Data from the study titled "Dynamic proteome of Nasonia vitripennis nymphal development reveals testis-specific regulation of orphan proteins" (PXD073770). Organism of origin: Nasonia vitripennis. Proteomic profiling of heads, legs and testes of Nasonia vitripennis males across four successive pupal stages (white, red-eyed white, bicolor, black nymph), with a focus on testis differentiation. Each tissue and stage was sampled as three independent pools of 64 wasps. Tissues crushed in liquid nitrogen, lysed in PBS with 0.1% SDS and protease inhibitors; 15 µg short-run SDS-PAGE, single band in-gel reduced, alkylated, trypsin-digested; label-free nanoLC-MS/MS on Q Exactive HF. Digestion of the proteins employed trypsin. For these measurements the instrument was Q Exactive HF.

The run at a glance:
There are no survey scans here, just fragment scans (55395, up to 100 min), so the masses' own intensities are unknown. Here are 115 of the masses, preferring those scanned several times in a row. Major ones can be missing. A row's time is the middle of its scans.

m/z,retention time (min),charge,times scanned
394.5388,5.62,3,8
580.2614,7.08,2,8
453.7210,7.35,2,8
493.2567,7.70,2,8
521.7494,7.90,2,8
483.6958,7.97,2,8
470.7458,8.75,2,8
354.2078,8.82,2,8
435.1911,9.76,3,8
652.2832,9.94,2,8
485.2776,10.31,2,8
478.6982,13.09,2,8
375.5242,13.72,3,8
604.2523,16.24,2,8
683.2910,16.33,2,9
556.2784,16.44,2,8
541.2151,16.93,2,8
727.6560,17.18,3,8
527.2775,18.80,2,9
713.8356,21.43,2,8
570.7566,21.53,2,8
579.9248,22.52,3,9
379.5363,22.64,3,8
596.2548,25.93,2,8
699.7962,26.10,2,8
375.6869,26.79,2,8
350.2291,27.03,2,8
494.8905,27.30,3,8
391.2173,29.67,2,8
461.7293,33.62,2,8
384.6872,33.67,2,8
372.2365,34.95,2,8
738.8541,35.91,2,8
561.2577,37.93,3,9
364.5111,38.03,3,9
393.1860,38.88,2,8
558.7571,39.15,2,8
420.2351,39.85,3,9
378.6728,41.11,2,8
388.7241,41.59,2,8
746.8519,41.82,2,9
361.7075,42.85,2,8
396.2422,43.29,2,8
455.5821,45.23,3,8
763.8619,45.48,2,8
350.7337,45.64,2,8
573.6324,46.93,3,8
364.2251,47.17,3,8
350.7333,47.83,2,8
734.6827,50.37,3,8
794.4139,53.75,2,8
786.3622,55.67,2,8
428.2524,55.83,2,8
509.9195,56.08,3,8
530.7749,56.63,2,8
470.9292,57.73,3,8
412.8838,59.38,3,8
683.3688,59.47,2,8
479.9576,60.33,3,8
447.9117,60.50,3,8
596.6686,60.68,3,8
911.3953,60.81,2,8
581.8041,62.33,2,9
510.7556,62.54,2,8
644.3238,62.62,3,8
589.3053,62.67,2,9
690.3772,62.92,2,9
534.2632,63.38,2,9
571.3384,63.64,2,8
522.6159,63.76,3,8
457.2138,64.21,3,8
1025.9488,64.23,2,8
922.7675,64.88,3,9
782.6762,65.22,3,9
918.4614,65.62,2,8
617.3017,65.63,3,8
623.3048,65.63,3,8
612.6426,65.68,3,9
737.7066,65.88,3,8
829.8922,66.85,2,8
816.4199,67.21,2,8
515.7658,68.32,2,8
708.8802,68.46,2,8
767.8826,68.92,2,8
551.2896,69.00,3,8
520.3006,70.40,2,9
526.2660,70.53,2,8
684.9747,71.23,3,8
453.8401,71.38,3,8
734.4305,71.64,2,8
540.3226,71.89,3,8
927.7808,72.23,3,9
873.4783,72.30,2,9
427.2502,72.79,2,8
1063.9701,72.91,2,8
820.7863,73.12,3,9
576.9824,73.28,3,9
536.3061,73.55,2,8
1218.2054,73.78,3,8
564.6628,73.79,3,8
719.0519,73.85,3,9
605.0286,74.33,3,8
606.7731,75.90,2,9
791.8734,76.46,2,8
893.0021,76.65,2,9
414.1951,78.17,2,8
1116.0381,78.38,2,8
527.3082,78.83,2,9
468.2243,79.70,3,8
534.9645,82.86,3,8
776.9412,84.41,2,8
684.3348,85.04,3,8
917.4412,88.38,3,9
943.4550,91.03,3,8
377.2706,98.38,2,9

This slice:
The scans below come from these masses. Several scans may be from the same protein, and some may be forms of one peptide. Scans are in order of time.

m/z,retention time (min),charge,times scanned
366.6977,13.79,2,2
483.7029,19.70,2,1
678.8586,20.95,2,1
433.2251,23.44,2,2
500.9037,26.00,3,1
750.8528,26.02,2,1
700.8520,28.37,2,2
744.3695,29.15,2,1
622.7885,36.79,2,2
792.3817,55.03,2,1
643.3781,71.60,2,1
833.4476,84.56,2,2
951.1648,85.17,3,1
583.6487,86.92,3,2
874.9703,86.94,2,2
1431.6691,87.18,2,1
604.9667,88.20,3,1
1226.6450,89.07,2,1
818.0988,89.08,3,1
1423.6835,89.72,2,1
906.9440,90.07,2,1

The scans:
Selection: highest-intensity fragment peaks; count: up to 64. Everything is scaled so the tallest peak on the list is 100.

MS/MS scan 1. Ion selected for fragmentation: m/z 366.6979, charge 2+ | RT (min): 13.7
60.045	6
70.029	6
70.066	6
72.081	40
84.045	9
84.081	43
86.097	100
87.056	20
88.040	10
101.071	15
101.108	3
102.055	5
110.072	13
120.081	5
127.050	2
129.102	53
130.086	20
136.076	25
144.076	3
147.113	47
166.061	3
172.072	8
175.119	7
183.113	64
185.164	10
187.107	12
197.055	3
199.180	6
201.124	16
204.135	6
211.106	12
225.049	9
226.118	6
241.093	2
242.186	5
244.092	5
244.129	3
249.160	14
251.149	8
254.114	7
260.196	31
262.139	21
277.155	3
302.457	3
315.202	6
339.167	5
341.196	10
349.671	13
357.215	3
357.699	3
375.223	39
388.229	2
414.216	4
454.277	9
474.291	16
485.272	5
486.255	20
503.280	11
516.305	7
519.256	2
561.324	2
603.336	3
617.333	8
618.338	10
Interpreted peaks:
y(1) +K: 147.11
y(2) +D: 262.14
y(3) +L: 375.22
y(4) +V: 474.29
y(5) +S: 561.32
y(6) +G: 618.34
b(2) +NG: 172.07
y(1)-H2O: 129.10
y(1)-NH3: 130.09
y(2)-H2O: 244.13
y(3)-H2O: 357.22
b(3)-H2O: 241.09
a(1): 87.06
a(2): 144.08
imm. S: 60.05
imm. V: 72.08
imm. K-NH3: 84.08
imm. L/I: 86.10
imm. D: 88.04
imm. K: 101.11
Suggested sequence: NGSVLDK (0.99)
Source protein: Thioredoxin (A0A7M7T7S9)

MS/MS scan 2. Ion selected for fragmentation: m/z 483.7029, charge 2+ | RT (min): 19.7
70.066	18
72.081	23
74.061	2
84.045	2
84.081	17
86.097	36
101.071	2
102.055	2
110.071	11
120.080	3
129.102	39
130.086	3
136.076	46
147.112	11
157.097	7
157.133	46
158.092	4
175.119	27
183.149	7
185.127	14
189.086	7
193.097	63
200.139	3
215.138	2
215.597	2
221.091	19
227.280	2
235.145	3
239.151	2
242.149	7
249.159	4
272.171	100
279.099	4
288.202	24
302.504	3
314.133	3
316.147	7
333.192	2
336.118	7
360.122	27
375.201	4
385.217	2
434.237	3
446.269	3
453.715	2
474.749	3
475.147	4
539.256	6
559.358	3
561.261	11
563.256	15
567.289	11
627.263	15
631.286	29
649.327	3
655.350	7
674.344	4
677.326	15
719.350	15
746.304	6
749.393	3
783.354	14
Interpreted peaks:
y(1) +R: 175.12
y(2) +P: 272.17
y(5) +PM(ox)D: 631.29
y(5)++: 316.15
y(6) +D: 746.30
b(2) +GY: 221.09
b(3) +D: 336.12
y(1)-NH3: 158.09
y(5)-CH4SO: 567.29
a(2): 193.10
int(YD): 279.10
int(DPM(ox)): 360.12
int(DPM(ox)D): 475.15
imm. P: 70.07
imm. Y: 136.08
Suggested sequence: GYDPM(ox)DPR (0.98)
Source protein: CREG-like beta-barrel domain-containing protein (100115369, A0A7M7LUG3)

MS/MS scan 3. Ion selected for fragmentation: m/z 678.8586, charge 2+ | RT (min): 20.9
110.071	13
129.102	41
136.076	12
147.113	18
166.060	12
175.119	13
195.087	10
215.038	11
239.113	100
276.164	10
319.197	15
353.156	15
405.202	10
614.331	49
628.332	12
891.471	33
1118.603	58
Interpreted peaks:
y(1) +K: 147.11
y(3) +TA: 319.20
y(8): 891.47
y(10) +NI: 1118.60
y(11)++ +H: 628.33
b(2) +TH: 239.11
b(3) +N: 353.16
y(1)-H2O: 129.10
imm. H: 110.07
Suggested sequence: THNITLETQTAK (0.99)
Source protein: PBZ-type domain-containing protein (A0A7M7LJQ6)

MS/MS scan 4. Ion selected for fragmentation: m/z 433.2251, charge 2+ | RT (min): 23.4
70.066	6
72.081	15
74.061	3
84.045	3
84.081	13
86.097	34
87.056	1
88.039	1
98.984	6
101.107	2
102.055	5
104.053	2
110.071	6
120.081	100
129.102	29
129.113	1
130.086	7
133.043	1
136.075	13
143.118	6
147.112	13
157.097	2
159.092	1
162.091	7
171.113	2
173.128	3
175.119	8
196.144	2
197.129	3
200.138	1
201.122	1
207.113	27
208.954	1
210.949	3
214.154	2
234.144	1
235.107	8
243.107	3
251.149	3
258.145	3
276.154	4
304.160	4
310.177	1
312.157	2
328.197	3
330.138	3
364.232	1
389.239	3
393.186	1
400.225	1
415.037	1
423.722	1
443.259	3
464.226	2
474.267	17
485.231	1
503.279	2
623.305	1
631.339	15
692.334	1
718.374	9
Interpreted peaks:
y(1) +K: 147.11
y(2) +E: 276.15
y(3) +I: 389.24
y(4) +N: 503.28
y(6) +GA: 631.34
y(7) +S: 718.37
b(2) +FS: 235.11
y(1)-H2O: 129.10
y(1)-NH3: 130.09
y(2)-H2O: 258.15
a(2): 207.11
int(GAN): 243.11
int(SGAN): 330.14
imm. E-H2O: 84.05
imm. K-NH3: 84.08
imm. L/I: 86.10
imm. N: 87.06
imm. K: 101.11
imm. E: 102.06
imm. F: 120.08
Suggested sequence: FSGANIEK (0.99)
Source protein: Thioredoxin (A0A7M7T7S9)

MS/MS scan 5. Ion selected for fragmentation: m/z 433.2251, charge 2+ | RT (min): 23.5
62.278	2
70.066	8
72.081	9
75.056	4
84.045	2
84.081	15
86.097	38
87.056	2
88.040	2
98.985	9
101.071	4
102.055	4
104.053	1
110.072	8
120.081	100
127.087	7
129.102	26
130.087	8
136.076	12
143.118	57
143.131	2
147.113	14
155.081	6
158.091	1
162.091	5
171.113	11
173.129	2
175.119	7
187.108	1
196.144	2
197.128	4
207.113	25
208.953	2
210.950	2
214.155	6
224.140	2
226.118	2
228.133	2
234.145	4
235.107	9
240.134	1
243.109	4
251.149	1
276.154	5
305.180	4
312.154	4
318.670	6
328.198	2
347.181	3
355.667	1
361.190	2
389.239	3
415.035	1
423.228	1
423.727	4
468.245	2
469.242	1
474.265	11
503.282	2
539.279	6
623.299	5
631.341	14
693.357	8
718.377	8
Same precursor as scan 4 and at about the same time. Recurring here: scan 4's b(2), y(1), y(2), y(3), y(4), y(6) and y(7).
Interpreted peaks:
y(1) +K: 147.11
y(2) +E: 276.15
y(3) +I: 389.24
y(4) +N: 503.28
y(6) +GA: 631.34
y(7) +S: 718.38
b(2) +FS: 235.11
y(1)-H2O: 129.10
y(1)-NH3: 130.09
a(2): 207.11
int(GAN): 243.11
imm. E-H2O: 84.05
imm. K-NH3: 84.08
imm. L/I: 86.10
imm. N: 87.06
imm. E: 102.06
imm. F: 120.08
Suggested sequence: FSGANIEK (0.99)
Source protein: Thioredoxin (A0A7M7T7S9)
Looks chimeric with: GIGPAYASK, charge 2, m/z 432.23; its peaks: b(2) 171.11, b(3) 228.13, y(2) 234.15, y(3) 305.18, y(4) 468.25, y(5) 539.28, y(7) 693.36

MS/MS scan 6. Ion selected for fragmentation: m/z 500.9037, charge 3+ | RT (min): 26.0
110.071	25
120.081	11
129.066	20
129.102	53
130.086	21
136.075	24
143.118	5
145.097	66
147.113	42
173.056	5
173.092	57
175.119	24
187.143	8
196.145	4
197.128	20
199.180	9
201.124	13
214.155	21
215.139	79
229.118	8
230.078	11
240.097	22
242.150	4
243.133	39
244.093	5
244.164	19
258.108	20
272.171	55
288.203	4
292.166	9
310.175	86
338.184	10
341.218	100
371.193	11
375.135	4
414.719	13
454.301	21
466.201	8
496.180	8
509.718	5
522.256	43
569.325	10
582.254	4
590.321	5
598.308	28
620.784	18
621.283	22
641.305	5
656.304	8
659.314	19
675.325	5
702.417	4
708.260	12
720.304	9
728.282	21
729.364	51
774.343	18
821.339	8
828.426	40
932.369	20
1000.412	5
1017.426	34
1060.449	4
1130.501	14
Interpreted peaks:
y(1) +K: 147.11
y(2) +Y: 310.18
y(4) +PD: 522.26
y(5) +H: 659.31
y(6) +D: 774.34
y(8) +NE: 1017.43
y(9) +I: 1130.50
b(2) +IE: 243.13
b(3) +Q: 371.19
y(1)-H2O: 129.10
y(1)-NH3: 130.09
y(2)-H2O: 292.17
y(5)-H2O: 641.31
y(10)-H2O++: 620.78
a(2): 215.14
int(NEDH): 496.18
imm. H: 110.07
imm. Y: 136.08
y(10)-H2O++ iso1: 621.28
Suggested sequence: IEQINEDHPDYK (0.99)
Source protein: CREG-like beta-barrel domain-containing protein (100115369, A0A7M7LUG3)

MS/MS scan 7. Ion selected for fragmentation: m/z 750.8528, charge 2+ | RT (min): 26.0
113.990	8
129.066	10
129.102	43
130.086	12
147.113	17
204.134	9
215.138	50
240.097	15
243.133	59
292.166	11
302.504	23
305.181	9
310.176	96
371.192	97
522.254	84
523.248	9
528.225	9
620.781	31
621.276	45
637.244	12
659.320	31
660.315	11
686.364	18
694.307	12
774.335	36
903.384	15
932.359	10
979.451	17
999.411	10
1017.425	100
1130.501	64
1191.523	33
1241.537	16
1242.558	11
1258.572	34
Same neutral mass as scan 6, at another charge and at about the same time. Recurring here: that scan's b(3), y(1), y(2), y(4), y(5), y(6), y(8) and y(9).
Interpreted peaks:
y(1) +K: 147.11
y(2) +Y: 310.18
y(4) +PD: 522.25
y(5) +H: 659.32
y(6) +D: 774.34
y(7) +E: 903.38
y(8) +N: 1017.43
y(9) +I: 1130.50
y(10) +Q: 1258.57
y(11)++ +E: 694.31
b(2) +IE: 243.13
b(3) +Q: 371.19
b(8): 979.45
b(10) +PD: 1191.52
y(1)-H2O: 129.10
y(1)-NH3: 130.09
y(2)-H2O: 292.17
y(8)-H2O: 999.41
y(10)-NH3: 1241.54
y(10)-H2O++: 620.78
y(10)-NH3++: 621.28
a(2): 215.14
Suggested sequence: IEQINEDHPDYK (0.99)
Source protein: CREG-like beta-barrel domain-containing protein (100115369, A0A7M7LUG3)

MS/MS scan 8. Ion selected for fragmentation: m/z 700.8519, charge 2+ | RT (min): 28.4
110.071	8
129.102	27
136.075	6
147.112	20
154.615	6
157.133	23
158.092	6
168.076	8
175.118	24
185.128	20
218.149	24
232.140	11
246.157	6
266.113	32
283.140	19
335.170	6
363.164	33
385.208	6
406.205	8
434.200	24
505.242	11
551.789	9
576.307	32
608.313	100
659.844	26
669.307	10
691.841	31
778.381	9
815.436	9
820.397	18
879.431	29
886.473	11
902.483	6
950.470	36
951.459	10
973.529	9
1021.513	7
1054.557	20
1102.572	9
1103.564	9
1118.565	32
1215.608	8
Interpreted peaks:
y(1) +R: 175.12
y(2) +A: 246.16
y(7): 778.38
y(8) +T: 879.43
y(9) +A: 950.47
y(10) +A: 1021.51
y(11) +P: 1118.57
y(12) +P: 1215.61
y(12)++: 608.31
b(3) +QGP: 283.14
y(8)-CH4SO: 815.44
y(9)-CH4SO: 886.47
y(11)-CH4SO: 1054.56
y(12)-CH4SO++: 576.31
b(2)-H2O: 168.08
b(3)-NH3: 266.11
b(4)-NH3: 363.16
b(5)-NH3: 434.20
b(6)-NH3: 505.24
a(2): 158.09
p-H2O++: 691.84
int(AL-CO): 157.13
int(AL): 185.13
Suggested sequence: QGPPAATNSALM(ox)AR (0.99)
Source protein: CREG-like beta-barrel domain-containing protein (100115369, A0A7M7LUG3)

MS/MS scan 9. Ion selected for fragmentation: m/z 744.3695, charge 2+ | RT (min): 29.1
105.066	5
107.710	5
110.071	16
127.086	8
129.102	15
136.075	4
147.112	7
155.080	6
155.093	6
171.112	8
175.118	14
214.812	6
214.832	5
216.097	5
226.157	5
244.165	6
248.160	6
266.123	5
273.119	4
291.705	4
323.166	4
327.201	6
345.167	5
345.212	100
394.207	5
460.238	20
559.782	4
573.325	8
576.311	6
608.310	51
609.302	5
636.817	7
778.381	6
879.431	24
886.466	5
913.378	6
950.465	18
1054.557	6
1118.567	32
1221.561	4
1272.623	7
Relative to scan 8, the neutral mass is about 87.04 Da heavier. The peaks in common include scan 8's y(1), y(7), y(8), y(9), y(11) and y(12)++.
Interpreted peaks:
y(1) +R: 175.12
y(7): 778.38
y(8) +T: 879.43
y(9) +A: 950.47
y(11) +PA: 1118.57
y(11)++: 559.78
y(12)++ +P: 608.31
y(13) +G: 1272.62
y(13)++: 636.82
b(2) +SQ: 216.10
b(3) +G: 273.12
b(7): 609.30
y(9)-CH4SO: 886.47
y(11)-CH4SO: 1054.56
y(12)-CH4SO++: 576.31
Suggested sequence: SQGPPAATNSALM(ox)AR (0.99)
Source protein: CREG-like beta-barrel domain-containing protein (100115369, A0A7M7LUG3)

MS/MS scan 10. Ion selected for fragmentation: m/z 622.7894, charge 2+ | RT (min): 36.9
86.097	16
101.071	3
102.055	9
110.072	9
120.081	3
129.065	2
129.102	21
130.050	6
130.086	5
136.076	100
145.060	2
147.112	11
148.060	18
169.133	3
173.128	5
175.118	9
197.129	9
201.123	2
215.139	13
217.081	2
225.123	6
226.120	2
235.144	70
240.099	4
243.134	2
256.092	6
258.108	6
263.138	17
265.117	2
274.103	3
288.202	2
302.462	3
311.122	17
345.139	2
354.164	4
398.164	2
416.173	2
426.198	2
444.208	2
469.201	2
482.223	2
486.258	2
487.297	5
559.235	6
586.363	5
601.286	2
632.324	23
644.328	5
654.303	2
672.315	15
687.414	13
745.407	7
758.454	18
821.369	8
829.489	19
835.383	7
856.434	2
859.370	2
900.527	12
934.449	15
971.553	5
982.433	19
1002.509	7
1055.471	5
Interpreted peaks:
y(1) +E: 148.06
y(2) +Y: 311.12
y(8): 982.43
b(2) +YV: 263.14
b(7): 821.37
b(8) +I: 934.45
y(1)-H2O: 130.05
a(2): 235.14
int(ADKE): 444.21
int(KEDI): 486.26
imm. L/I: 86.10
imm. E: 102.06
imm. Y: 136.08
Suggested sequence: YVADKEDIYE (0.90)
Source protein: Acyl carrier protein (100115043, A0A7M6W5Q3)

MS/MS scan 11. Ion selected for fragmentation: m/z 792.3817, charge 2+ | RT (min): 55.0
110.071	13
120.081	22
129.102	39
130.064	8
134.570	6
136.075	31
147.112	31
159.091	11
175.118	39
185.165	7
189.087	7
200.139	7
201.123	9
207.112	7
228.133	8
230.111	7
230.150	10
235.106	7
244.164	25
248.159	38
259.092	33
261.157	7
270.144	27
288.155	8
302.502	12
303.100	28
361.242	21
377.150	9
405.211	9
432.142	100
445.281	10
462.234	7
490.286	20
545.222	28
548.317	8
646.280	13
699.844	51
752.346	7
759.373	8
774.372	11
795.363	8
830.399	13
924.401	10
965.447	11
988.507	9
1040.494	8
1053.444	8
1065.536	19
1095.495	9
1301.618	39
Interpreted peaks: -
Suggested sequence: unassigned

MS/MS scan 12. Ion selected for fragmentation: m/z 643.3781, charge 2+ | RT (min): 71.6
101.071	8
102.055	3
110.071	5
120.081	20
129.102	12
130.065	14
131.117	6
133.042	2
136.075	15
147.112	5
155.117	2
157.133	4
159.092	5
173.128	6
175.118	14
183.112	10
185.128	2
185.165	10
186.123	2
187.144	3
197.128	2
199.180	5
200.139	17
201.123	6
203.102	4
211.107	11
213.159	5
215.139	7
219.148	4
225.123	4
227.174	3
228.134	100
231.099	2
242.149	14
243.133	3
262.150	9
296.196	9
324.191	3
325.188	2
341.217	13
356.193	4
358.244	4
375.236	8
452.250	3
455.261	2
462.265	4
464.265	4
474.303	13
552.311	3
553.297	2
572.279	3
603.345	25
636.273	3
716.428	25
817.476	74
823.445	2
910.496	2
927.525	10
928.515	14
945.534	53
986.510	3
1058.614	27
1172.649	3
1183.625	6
Interpreted peaks:
y(1) +R: 175.12
y(2) +S: 262.15
y(3) +L: 375.24
y(4) +V: 474.30
y(5) +E: 603.35
y(6) +I: 716.43
y(7) +T: 817.48
y(8) +Q: 945.53
y(9) +I: 1058.61
y(10) +N: 1172.65
b(2) +LN: 228.13
b(3) +I: 341.22
y(8)-H2O: 927.53
y(8)-NH3: 928.52
y(8)-H2O++: 464.27
b(2)-NH3: 211.11
b(3)-NH3: 324.19
b(4)-NH3: 452.25
b(5)-H2O: 552.31
b(5)-NH3: 553.30
a(2): 200.14
int(LS-CO): 173.13
int(LS-H2O): 183.11
int(VL-CO): 185.17
int(TI-CO): 187.14
int(TI-H2O): 197.13
int(LS): 201.12
int(VL): 213.16
int(TI): 215.14
int(IE-H2O): 225.12
int(IQ): 242.15
int(IE): 243.13
int(NIQ): 356.19
imm. Q: 101.07
imm. E: 102.06
Suggested sequence: LNIQTIEVLSR (0.99)
Source protein: CREG-like beta-barrel domain-containing protein (100115369, A0A7M7LUG3)

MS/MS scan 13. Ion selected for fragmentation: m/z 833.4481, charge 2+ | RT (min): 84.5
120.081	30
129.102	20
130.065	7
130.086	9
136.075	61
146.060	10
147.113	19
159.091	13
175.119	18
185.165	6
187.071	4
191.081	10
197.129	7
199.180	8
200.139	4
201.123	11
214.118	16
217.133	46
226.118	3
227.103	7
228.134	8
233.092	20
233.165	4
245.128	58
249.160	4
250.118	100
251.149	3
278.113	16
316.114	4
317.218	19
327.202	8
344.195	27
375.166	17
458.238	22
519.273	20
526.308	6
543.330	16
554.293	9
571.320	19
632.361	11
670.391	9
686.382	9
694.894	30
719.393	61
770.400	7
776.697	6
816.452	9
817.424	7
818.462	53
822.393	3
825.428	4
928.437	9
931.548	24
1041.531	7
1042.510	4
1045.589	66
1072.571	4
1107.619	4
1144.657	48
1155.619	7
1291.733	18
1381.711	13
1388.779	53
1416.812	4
Interpreted peaks:
y(1) +K: 147.11
y(3) +GL: 317.22
y(5) +SD: 519.27
y(6) +L: 632.36
y(7) +S: 719.39
y(8) +V: 818.46
y(9) +L: 931.55
y(10) +N: 1045.59
y(11) +V: 1144.66
y(12) +F: 1291.73
y(13) +P: 1388.78
y(13)++: 694.89
b(2) +NY: 278.11
b(3) +P: 375.17
y(1)-H2O: 129.10
y(1)-NH3: 130.09
y(13)-NH3++: 686.38
a(2): 250.12
int(NL-CO): 200.14
int(SL): 201.12
int(VN): 214.12
int(PF-CO): 217.13
int(NL): 228.13
int(PF): 245.13
int(VNL): 327.20
int(PFV): 344.20
int(PFVN): 458.24
int(PFVNL): 571.32
int(PFVNLV): 670.39
imm. F: 120.08
imm. Y: 136.08
Suggested sequence: NYPFVNLVSLSDGLK (0.99)
Source protein: CREG-like beta-barrel domain-containing protein (100115369, A0A7M7LUG3)

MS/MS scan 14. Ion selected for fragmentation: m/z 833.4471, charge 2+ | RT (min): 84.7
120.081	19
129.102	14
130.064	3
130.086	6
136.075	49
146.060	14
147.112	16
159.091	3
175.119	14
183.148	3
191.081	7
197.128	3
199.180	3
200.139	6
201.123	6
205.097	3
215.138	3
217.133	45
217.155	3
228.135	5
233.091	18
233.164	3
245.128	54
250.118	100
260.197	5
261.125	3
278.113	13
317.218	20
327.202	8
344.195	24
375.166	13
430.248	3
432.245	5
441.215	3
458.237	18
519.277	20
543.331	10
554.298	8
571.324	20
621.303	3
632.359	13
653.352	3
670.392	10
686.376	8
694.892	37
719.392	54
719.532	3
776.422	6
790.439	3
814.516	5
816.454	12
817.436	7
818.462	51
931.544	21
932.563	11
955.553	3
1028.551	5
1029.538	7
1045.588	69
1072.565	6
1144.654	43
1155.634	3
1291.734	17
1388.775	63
Same precursor as scan 13 and at about the same time. The peaks in common include that scan's y(7), y(8), y(9), y(10), y(11), y(12), y(13) and y(13)++.
Interpreted peaks:
y(1) +K: 147.11
y(2) +L: 260.20
y(3) +G: 317.22
y(4) +D: 432.25
y(5) +S: 519.28
y(6) +L: 632.36
y(7) +S: 719.39
y(8) +V: 818.46
y(9) +L: 931.54
y(10) +N: 1045.59
y(11) +V: 1144.65
y(12) +F: 1291.73
y(13) +P: 1388.78
y(13)++: 694.89
y(14)++ +Y: 776.42
b(2) +NY: 278.11
b(3) +P: 375.17
b(5) +FV: 621.30
y(1)-H2O: 129.10
y(1)-NH3: 130.09
y(13)-NH3++: 686.38
a(2): 250.12
int(NL-CO): 200.14
int(SL): 201.12
int(PF-CO): 217.13
int(NL): 228.14
int(PF): 245.13
int(YP): 261.13
int(VNL): 327.20
int(PFV): 344.20
int(PFVN): 458.24
int(PFVNL): 571.32
int(PFVNLV): 670.39
imm. F: 120.08
imm. Y: 136.08
Suggested sequence: NYPFVNLVSLSDGLK (0.99)
Source protein: CREG-like beta-barrel domain-containing protein (100115369, A0A7M7LUG3)

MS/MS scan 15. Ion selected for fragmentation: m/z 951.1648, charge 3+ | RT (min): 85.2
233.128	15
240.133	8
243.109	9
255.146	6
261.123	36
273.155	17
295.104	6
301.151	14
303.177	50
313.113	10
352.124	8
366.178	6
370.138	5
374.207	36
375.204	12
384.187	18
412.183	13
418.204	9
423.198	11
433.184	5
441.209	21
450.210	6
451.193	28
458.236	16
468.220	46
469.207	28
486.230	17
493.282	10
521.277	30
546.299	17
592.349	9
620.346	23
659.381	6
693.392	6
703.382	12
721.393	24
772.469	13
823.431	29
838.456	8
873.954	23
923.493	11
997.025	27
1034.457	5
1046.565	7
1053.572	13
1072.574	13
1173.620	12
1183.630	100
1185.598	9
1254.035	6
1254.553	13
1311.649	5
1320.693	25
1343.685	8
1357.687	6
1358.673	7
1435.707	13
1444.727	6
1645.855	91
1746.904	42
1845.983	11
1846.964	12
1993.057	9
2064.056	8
Interpreted peaks:
y(2) +QR: 303.18
y(3) +D: 418.20
y(4) +K: 546.30
y(5) +I: 659.38
y(6) +L: 772.47
y(9) +GQD: 1072.57
y(10) +T: 1173.62
y(11) +F: 1320.69
y(12) +D: 1435.71
y(14) +PL: 1645.86
y(14)++: 823.43
y(15) +T: 1746.90
y(15)++: 873.95
y(16) +V: 1845.98
y(16)++: 923.49
y(17) +F: 1993.06
y(17)++: 997.03
y(18)++ +I: 1053.57
y(20)++ +PY: 1183.63
b(3) +GQG: 243.11
b(6) +SGV: 486.23
b(4)-NH3: 313.11
b(5)-NH3: 370.14
b(6)-H2O: 468.22
b(6)-NH3: 469.21
a(6): 458.24
int(PY-CO): 233.13
int(PY): 261.12
int(GSGV): 301.15
int(PYI): 374.21
int(PYIF): 521.28
int(PYIFV): 620.35
int(PYIFVT): 721.39
Suggested sequence: GQGSGVPYIFVTPLDFTGQDLIKDQR (0.90)
Source protein: CREG-like beta-barrel domain-containing protein (100115369, A0A7M7LUG3)

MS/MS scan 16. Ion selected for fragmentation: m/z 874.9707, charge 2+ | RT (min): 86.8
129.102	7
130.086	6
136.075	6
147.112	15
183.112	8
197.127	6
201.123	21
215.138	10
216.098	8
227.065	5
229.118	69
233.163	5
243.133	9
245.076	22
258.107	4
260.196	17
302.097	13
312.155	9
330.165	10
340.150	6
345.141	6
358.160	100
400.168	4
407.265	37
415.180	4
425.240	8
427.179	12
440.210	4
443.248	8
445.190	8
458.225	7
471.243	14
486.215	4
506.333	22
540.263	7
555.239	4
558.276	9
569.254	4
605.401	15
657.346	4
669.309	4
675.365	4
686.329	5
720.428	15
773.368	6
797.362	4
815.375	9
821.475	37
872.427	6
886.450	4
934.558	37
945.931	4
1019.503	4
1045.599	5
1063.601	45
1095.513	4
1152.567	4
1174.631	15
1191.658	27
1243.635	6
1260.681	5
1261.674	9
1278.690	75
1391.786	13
Interpreted peaks:
y(1) +K: 147.11
y(2) +L: 260.20
y(3) +F: 407.27
y(4) +V: 506.33
y(5) +V: 605.40
y(6) +D: 720.43
y(7) +T: 821.48
y(8) +L: 934.56
y(9) +E: 1063.60
y(10) +Q: 1191.66
y(11) +S: 1278.69
y(12) +L: 1391.79
b(2) +LD: 229.12
b(3) +E: 358.16
b(4) +L: 471.24
b(5) +S: 558.28
b(6) +Q: 686.33
b(7) +E: 815.38
y(1)-H2O: 129.10
y(1)-NH3: 130.09
y(9)-H2O: 1045.60
y(10)-NH3: 1174.63
y(11)-H2O: 1260.68
y(11)-NH3: 1261.67
b(3)-H2O: 340.15
b(5)-H2O: 540.26
b(6)-NH3: 669.31
b(7)-H2O: 797.36
a(2): 201.12
a(3): 330.17
a(4): 443.25
int(LT-H2O): 197.13
int(LT): 215.14
int(SQ): 216.10
int(DE-H2O): 227.07
int(EL): 243.13
int(DE): 245.08
int(QE): 258.11
int(SQE): 345.14
int(DELS): 445.19
int(ELSQ): 458.23
Suggested sequence: LDELSQELTDVVFLK (0.99)
Source protein: Thioredoxin (A0A7M7T7S9)

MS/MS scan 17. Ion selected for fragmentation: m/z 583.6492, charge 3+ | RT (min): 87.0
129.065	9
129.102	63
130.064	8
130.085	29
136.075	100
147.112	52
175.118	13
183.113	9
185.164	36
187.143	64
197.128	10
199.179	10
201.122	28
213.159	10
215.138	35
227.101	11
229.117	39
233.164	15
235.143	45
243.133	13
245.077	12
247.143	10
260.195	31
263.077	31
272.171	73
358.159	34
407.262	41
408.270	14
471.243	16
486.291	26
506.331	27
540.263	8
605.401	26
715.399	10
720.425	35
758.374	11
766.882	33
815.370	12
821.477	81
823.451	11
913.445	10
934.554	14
Same neutral mass as scan 16, in a different charge state and at about the same time. Recurring here: that scan's y(1), y(2), y(3), y(4), y(5), y(6), y(7) and y(8).
Interpreted peaks:
y(1) +K: 147.11
y(2) +L: 260.20
y(3) +F: 407.26
y(4) +V: 506.33
y(5) +V: 605.40
y(6) +D: 720.43
y(7) +T: 821.48
y(8) +L: 934.55
b(2) +LD: 229.12
b(3) +E: 358.16
b(4) +L: 471.24
b(7) +SQE: 815.37
y(1)-H2O: 129.10
y(1)-NH3: 130.09
b(5)-H2O: 540.26
a(2): 201.12
int(LT-CO): 187.14
int(LT-H2O): 197.13
int(LT): 215.14
int(EL): 243.13
int(DE): 245.08
int(VF): 247.14
Suggested sequence: LDELSQELTDVVFLK (0.99)
Source protein: Thioredoxin (A0A7M7T7S9)

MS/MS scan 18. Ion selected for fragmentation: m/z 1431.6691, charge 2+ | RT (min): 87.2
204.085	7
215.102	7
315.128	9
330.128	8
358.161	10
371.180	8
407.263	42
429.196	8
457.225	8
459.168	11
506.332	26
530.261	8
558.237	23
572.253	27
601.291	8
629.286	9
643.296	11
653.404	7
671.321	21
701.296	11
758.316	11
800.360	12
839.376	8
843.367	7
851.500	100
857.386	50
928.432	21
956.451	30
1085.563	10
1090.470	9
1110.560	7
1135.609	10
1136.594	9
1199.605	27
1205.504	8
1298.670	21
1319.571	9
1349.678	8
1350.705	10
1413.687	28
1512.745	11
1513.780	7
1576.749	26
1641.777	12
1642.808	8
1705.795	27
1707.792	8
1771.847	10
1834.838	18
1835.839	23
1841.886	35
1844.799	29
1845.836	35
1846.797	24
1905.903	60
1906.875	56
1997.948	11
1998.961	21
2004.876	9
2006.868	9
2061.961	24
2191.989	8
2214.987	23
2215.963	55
Interpreted peaks:
y(3) +FIK: 407.26
y(4) +V: 506.33
y(5) +F: 653.40
y(7) +PT: 851.50
y(9) +SM(ox): 1085.56
y(10) +N: 1199.61
y(11) +V: 1298.67
y(12) +D: 1413.69
y(13) +Y: 1576.75
y(14) +E: 1705.80
y(15) +E: 1834.84
y(16) +A: 1905.90
y(18) +GV: 2061.96
b(2) +VD: 215.10
b(4) +VD: 429.20
b(5) +E: 558.24
b(6) +L: 671.32
b(7) +E: 800.36
b(8) +G: 857.39
b(9) +V: 956.45
y(10)-CH4SO: 1135.61
y(16)-CH4SO: 1841.89
b(8)-H2O: 839.38
b(17)-NH3: 1846.80
int(DVD): 330.13
int(DEL): 358.16
int(VDEL): 457.23
int(DVDE): 459.17
y(15) iso1: 1835.84
Suggested sequence: VDVDELEGVAEEYDVNSM(ox)PTFVFIK as its M+1 isotope (0.99)
Source protein: Thioredoxin (A0A7M7T7S9)

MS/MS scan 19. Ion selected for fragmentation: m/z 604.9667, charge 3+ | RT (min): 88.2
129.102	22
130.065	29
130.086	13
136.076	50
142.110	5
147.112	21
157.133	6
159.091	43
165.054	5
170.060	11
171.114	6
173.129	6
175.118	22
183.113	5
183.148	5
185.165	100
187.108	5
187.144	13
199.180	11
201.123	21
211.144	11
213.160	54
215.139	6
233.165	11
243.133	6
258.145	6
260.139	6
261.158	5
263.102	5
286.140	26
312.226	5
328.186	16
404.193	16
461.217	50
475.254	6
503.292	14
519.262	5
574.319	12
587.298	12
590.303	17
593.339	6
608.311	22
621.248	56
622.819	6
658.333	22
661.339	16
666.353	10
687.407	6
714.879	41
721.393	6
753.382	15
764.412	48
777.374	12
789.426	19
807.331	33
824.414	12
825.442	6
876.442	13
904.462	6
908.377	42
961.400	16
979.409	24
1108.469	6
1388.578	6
Interpreted peaks:
y(1) +K: 147.11
y(3) +PC(cam): 404.19
y(4) +G: 461.22
y(5) +C(cam): 621.25
y(6) +W: 807.33
y(7) +T: 908.38
y(8) +A: 979.41
y(11) +DFF: 1388.58
b(2) +LV: 213.16
b(3) +V: 312.23
b(6) +IDF: 687.41
y(1)-H2O: 129.10
y(1)-NH3: 130.09
y(8)-H2O: 961.40
y(9)-H2O: 1108.47
a(2): 185.17
int(DF): 263.10
int(VID): 328.19
int(VIDF): 475.25
imm. W: 159.09
Suggested sequence: LVVIDFFATWC(cam)GPC(cam)K (0.99)
Source protein: Thioredoxin (A0A7M7T7S9)

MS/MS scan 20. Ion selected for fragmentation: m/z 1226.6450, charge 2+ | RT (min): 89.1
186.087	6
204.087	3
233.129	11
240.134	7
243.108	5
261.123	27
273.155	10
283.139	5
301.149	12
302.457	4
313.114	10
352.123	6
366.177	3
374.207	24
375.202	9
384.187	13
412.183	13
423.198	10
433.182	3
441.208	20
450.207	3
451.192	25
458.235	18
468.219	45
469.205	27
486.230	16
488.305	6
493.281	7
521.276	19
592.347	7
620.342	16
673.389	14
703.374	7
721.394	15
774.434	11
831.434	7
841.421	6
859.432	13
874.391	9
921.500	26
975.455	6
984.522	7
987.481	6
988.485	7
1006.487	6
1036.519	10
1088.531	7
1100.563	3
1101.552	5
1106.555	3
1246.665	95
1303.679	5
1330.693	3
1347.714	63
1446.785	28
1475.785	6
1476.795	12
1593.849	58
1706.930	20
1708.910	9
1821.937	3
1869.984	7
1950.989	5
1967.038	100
Against scan 15, this peptide measures about 399.20 Da lighter. Recurring here: that scan's b(3) and b(6). Moved by the same mass: scan 15's y(9) to 673.39 (y(6) here), y(10) to 774.43 (y(7) here), y(11) to 921.50 (y(8) here), y(12) to 1036.52 (y(9) here), y(14) to 1246.67 (y(11) here).
Interpreted peaks:
y(4): 488.31
y(6) +GQ: 673.39
y(7) +T: 774.43
y(8) +F: 921.50
y(9) +D: 1036.52
y(11) +PL: 1246.67
y(12) +T: 1347.71
y(13) +V: 1446.79
y(14) +F: 1593.85
y(15) +I: 1706.93
y(16) +Y: 1869.98
y(17) +P: 1967.04
b(2) +GQ: 186.09
b(3) +G: 243.11
b(6) +SGV: 486.23
b(9) +PYI: 859.43
b(10) +F: 1006.49
b(13) +VTP: 1303.68
y(12)-NH3: 1330.69
b(4)-NH3: 313.11
b(6)-H2O: 468.22
b(6)-NH3: 469.21
b(9)-H2O: 841.42
b(10)-H2O: 988.49
b(11)-NH3: 1088.53
a(6): 458.24
a(9): 831.43
int(PY-CO): 233.13
int(PY): 261.12
int(GSGV): 301.15
int(PYI): 374.21
int(PYIF): 521.28
int(PYIFV): 620.34
int(PYIFVT): 721.39
Suggested sequence: GQGSGVPYIFVTPLDFTGQDLIK (0.99)
Source protein: CREG-like beta-barrel domain-containing protein (100115369, A0A7M7LUG3)

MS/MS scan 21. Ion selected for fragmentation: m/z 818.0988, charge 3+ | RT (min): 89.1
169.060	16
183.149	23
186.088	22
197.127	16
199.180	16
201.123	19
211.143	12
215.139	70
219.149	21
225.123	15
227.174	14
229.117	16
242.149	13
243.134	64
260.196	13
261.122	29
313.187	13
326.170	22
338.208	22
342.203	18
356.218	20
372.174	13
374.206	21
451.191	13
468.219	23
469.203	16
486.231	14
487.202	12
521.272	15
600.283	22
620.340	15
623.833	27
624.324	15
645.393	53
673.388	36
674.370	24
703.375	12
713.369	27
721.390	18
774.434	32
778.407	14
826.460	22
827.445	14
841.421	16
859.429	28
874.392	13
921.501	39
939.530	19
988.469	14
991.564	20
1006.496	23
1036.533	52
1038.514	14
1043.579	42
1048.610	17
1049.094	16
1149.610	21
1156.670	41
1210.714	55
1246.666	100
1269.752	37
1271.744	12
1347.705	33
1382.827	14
Same neutral mass as scan 20, in a different charge state and at about the same time. Shared peaks include that scan's b(9), b(10), y(6), y(7), y(8), y(9), y(11) and y(12).
Interpreted peaks:
y(2) +IK: 260.20
y(6): 673.39
y(7) +T: 774.43
y(8) +F: 921.50
y(9) +D: 1036.53
y(10) +L: 1149.61
y(11) +P: 1246.67
y(11)++: 623.83
y(12) +T: 1347.71
b(2) +GQ: 186.09
b(6): 486.23
b(9) +PYI: 859.43
b(10) +F: 1006.50
b(2)-NH3: 169.06
b(6)-H2O: 468.22
b(6)-NH3: 469.20
b(9)-H2O: 841.42
int(PLD): 326.17
int(DLI): 342.20
int(PYI): 374.21
int(PYIF): 521.27
int(PYIFV): 620.34
int(PYIFVT): 721.39
Suggested sequence: GQGSGVPYIFVTPLDFTGQDLIK (0.99)
Source protein: CREG-like beta-barrel domain-containing protein (100115369, A0A7M7LUG3)
Looks chimeric with: ELLLDLEELILINNGLPSSVKK, charge 3, m/z 817.48; its peaks: b(2) 243.13, b(3) 356.22, y(6) 645.39, b(7) 826.46, y(10) 1043.58, y(11) 1156.67, y(12) 1269.75, y(13) 1382.83

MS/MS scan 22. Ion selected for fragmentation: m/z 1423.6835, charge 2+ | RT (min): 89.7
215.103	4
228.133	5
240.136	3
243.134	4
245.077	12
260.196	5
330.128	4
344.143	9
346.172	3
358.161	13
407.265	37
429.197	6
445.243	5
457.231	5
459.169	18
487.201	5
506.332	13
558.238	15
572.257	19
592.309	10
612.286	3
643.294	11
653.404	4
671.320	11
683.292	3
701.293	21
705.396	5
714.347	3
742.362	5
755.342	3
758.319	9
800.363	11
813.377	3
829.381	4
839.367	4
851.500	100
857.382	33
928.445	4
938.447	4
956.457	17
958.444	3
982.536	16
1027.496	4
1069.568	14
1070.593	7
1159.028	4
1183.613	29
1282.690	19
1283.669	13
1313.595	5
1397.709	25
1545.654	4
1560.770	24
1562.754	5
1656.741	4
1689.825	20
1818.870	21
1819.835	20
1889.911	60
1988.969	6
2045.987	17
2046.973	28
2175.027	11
Interpreted peaks:
y(2) +IK: 260.20
y(3) +F: 407.27
y(4) +V: 506.33
y(5) +F: 653.40
y(7) +PT: 851.50
y(8) +M: 982.54
y(9) +S: 1069.57
y(10) +N: 1183.61
y(11) +V: 1282.69
y(12) +D: 1397.71
y(13) +Y: 1560.77
y(14) +E: 1689.83
y(15) +E: 1818.87
y(16) +A: 1889.91
y(17) +V: 1988.97
y(18) +G: 2045.99
y(19) +E: 2175.03
b(2) +VD: 215.10
b(4) +VD: 429.20
b(5) +E: 558.24
b(6) +L: 671.32
b(7) +E: 800.36
b(8) +G: 857.38
b(9) +V: 956.46
b(10) +A: 1027.50
b(8)-H2O: 839.37
b(9)-H2O: 938.45
b(14)-H2O: 1545.65
int(GVA): 228.13
int(EL): 243.13
int(DE): 245.08
int(DVD): 330.13
int(VDE): 344.14
int(DEL): 358.16
int(PTFV): 445.24
int(VDEL): 457.23
int(DVDE): 459.17
int(DELE): 487.20
int(PTFVF): 592.31
int(PTFVFI): 705.40
Suggested sequence: VDVDELEGVAEEYDVNSMPTFVFIK as its M+1 isotope (0.98)
Source protein: Thioredoxin (A0A7M7T7S9)

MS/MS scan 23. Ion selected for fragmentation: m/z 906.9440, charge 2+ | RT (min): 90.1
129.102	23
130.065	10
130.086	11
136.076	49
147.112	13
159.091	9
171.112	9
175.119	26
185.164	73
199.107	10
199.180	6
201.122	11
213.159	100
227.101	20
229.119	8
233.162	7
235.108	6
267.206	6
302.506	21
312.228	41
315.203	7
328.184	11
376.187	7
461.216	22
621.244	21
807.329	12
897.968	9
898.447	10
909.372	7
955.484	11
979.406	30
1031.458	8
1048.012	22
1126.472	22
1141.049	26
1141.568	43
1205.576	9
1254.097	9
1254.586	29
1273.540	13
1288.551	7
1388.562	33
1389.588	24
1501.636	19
Same neutral mass as scan 19, in a different charge state, but 2 min later. The peaks in common include that scan's b(2), b(3), y(1), y(4), y(5), y(6), y(8) and y(11).
Interpreted peaks:
y(1) +K: 147.11
y(4) +GPC(cam): 461.22
y(5) +C(cam): 621.24
y(6) +W: 807.33
y(8) +AT: 979.41
y(9) +F: 1126.47
y(10) +F: 1273.54
y(11) +D: 1388.56
y(12) +I: 1501.64
b(2) +LV: 213.16
b(3) +V: 312.23
y(1)-H2O: 129.10
y(1)-NH3: 130.09
a(2): 185.16
int(ID-CO): 201.12
int(ID): 229.12
int(VID): 328.18
int(IDF): 376.19
imm. W: 159.09
Suggested sequence: LVVIDFFATWC(cam)GPC(cam)K (0.99)
Source protein: Thioredoxin (A0A7M7T7S9)

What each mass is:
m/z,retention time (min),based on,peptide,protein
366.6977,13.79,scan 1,NGSVLDK,Thioredoxin (A0A7M7T7S9)
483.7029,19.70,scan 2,GYDPM(ox)DPR,CREG-like beta-barrel domain-containing protein (A0A7M7LUG3)
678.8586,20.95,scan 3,THNITLETQTAK,PBZ-type domain-containing protein (A0A7M7LJQ6)
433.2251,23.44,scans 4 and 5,FSGANIEK,Thioredoxin (A0A7M7T7S9)
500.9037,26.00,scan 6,IEQINEDHPDYK,CREG-like beta-barrel domain-containing protein (A0A7M7LUG3)
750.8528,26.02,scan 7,IEQINEDHPDYK,CREG-like beta-barrel domain-containing protein (A0A7M7LUG3)
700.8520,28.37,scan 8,QGPPAATNSALM(ox)AR,CREG-like beta-barrel domain-containing protein (A0A7M7LUG3)
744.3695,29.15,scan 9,SQGPPAATNSALM(ox)AR,CREG-like beta-barrel domain-containing protein (A0A7M7LUG3)
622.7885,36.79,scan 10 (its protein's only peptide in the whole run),YVADKEDIYE,Acyl carrier protein (A0A7M6W5Q3) (rests on one peptide)
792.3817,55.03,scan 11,unassigned,-
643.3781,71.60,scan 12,LNIQTIEVLSR,CREG-like beta-barrel domain-containing protein (A0A7M7LUG3)
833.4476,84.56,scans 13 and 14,NYPFVNLVSLSDGLK,CREG-like beta-barrel domain-containing protein (A0A7M7LUG3)
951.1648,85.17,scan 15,GQGSGVPYIFVTPLDFTGQDLIKDQR,CREG-like beta-barrel domain-containing protein (A0A7M7LUG3)
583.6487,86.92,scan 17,LDELSQELTDVVFLK,Thioredoxin (A0A7M7T7S9)
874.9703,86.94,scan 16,LDELSQELTDVVFLK,Thioredoxin (A0A7M7T7S9)
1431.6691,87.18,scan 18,VDVDELEGVAEEYDVNSM(ox)PTFVFIK as its M+1 isotope,Thioredoxin (A0A7M7T7S9)
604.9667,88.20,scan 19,LVVIDFFATWC(cam)GPC(cam)K,Thioredoxin (A0A7M7T7S9)
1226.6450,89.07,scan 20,GQGSGVPYIFVTPLDFTGQDLIK,CREG-like beta-barrel domain-containing protein (A0A7M7LUG3)
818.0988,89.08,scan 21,GQGSGVPYIFVTPLDFTGQDLIK,CREG-like beta-barrel domain-containing protein (A0A7M7LUG3)
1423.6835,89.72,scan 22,VDVDELEGVAEEYDVNSMPTFVFIK as its M+1 isotope,Thioredoxin (A0A7M7T7S9)
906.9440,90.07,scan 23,LVVIDFFATWC(cam)GPC(cam)K,Thioredoxin (A0A7M7T7S9)

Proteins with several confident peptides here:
- Scans 1, 4, 5, 16, 17, 18, 19, 22 and 23: 5 peptides of Thioredoxin (A0A7M7T7S9). These scans cover residues 22-36 and 42-96 of its 105 residues.
- Scans 2, 6, 7, 8, 9, 12, 13, 14, 15, 20 and 21: 8 peptides of CREG-like beta-barrel domain-containing protein (100115369, A0A7M7LUG3). These scans cover residues 23-37, 59-99, 116-123, 133-144 and 171-181 of its 209 residues.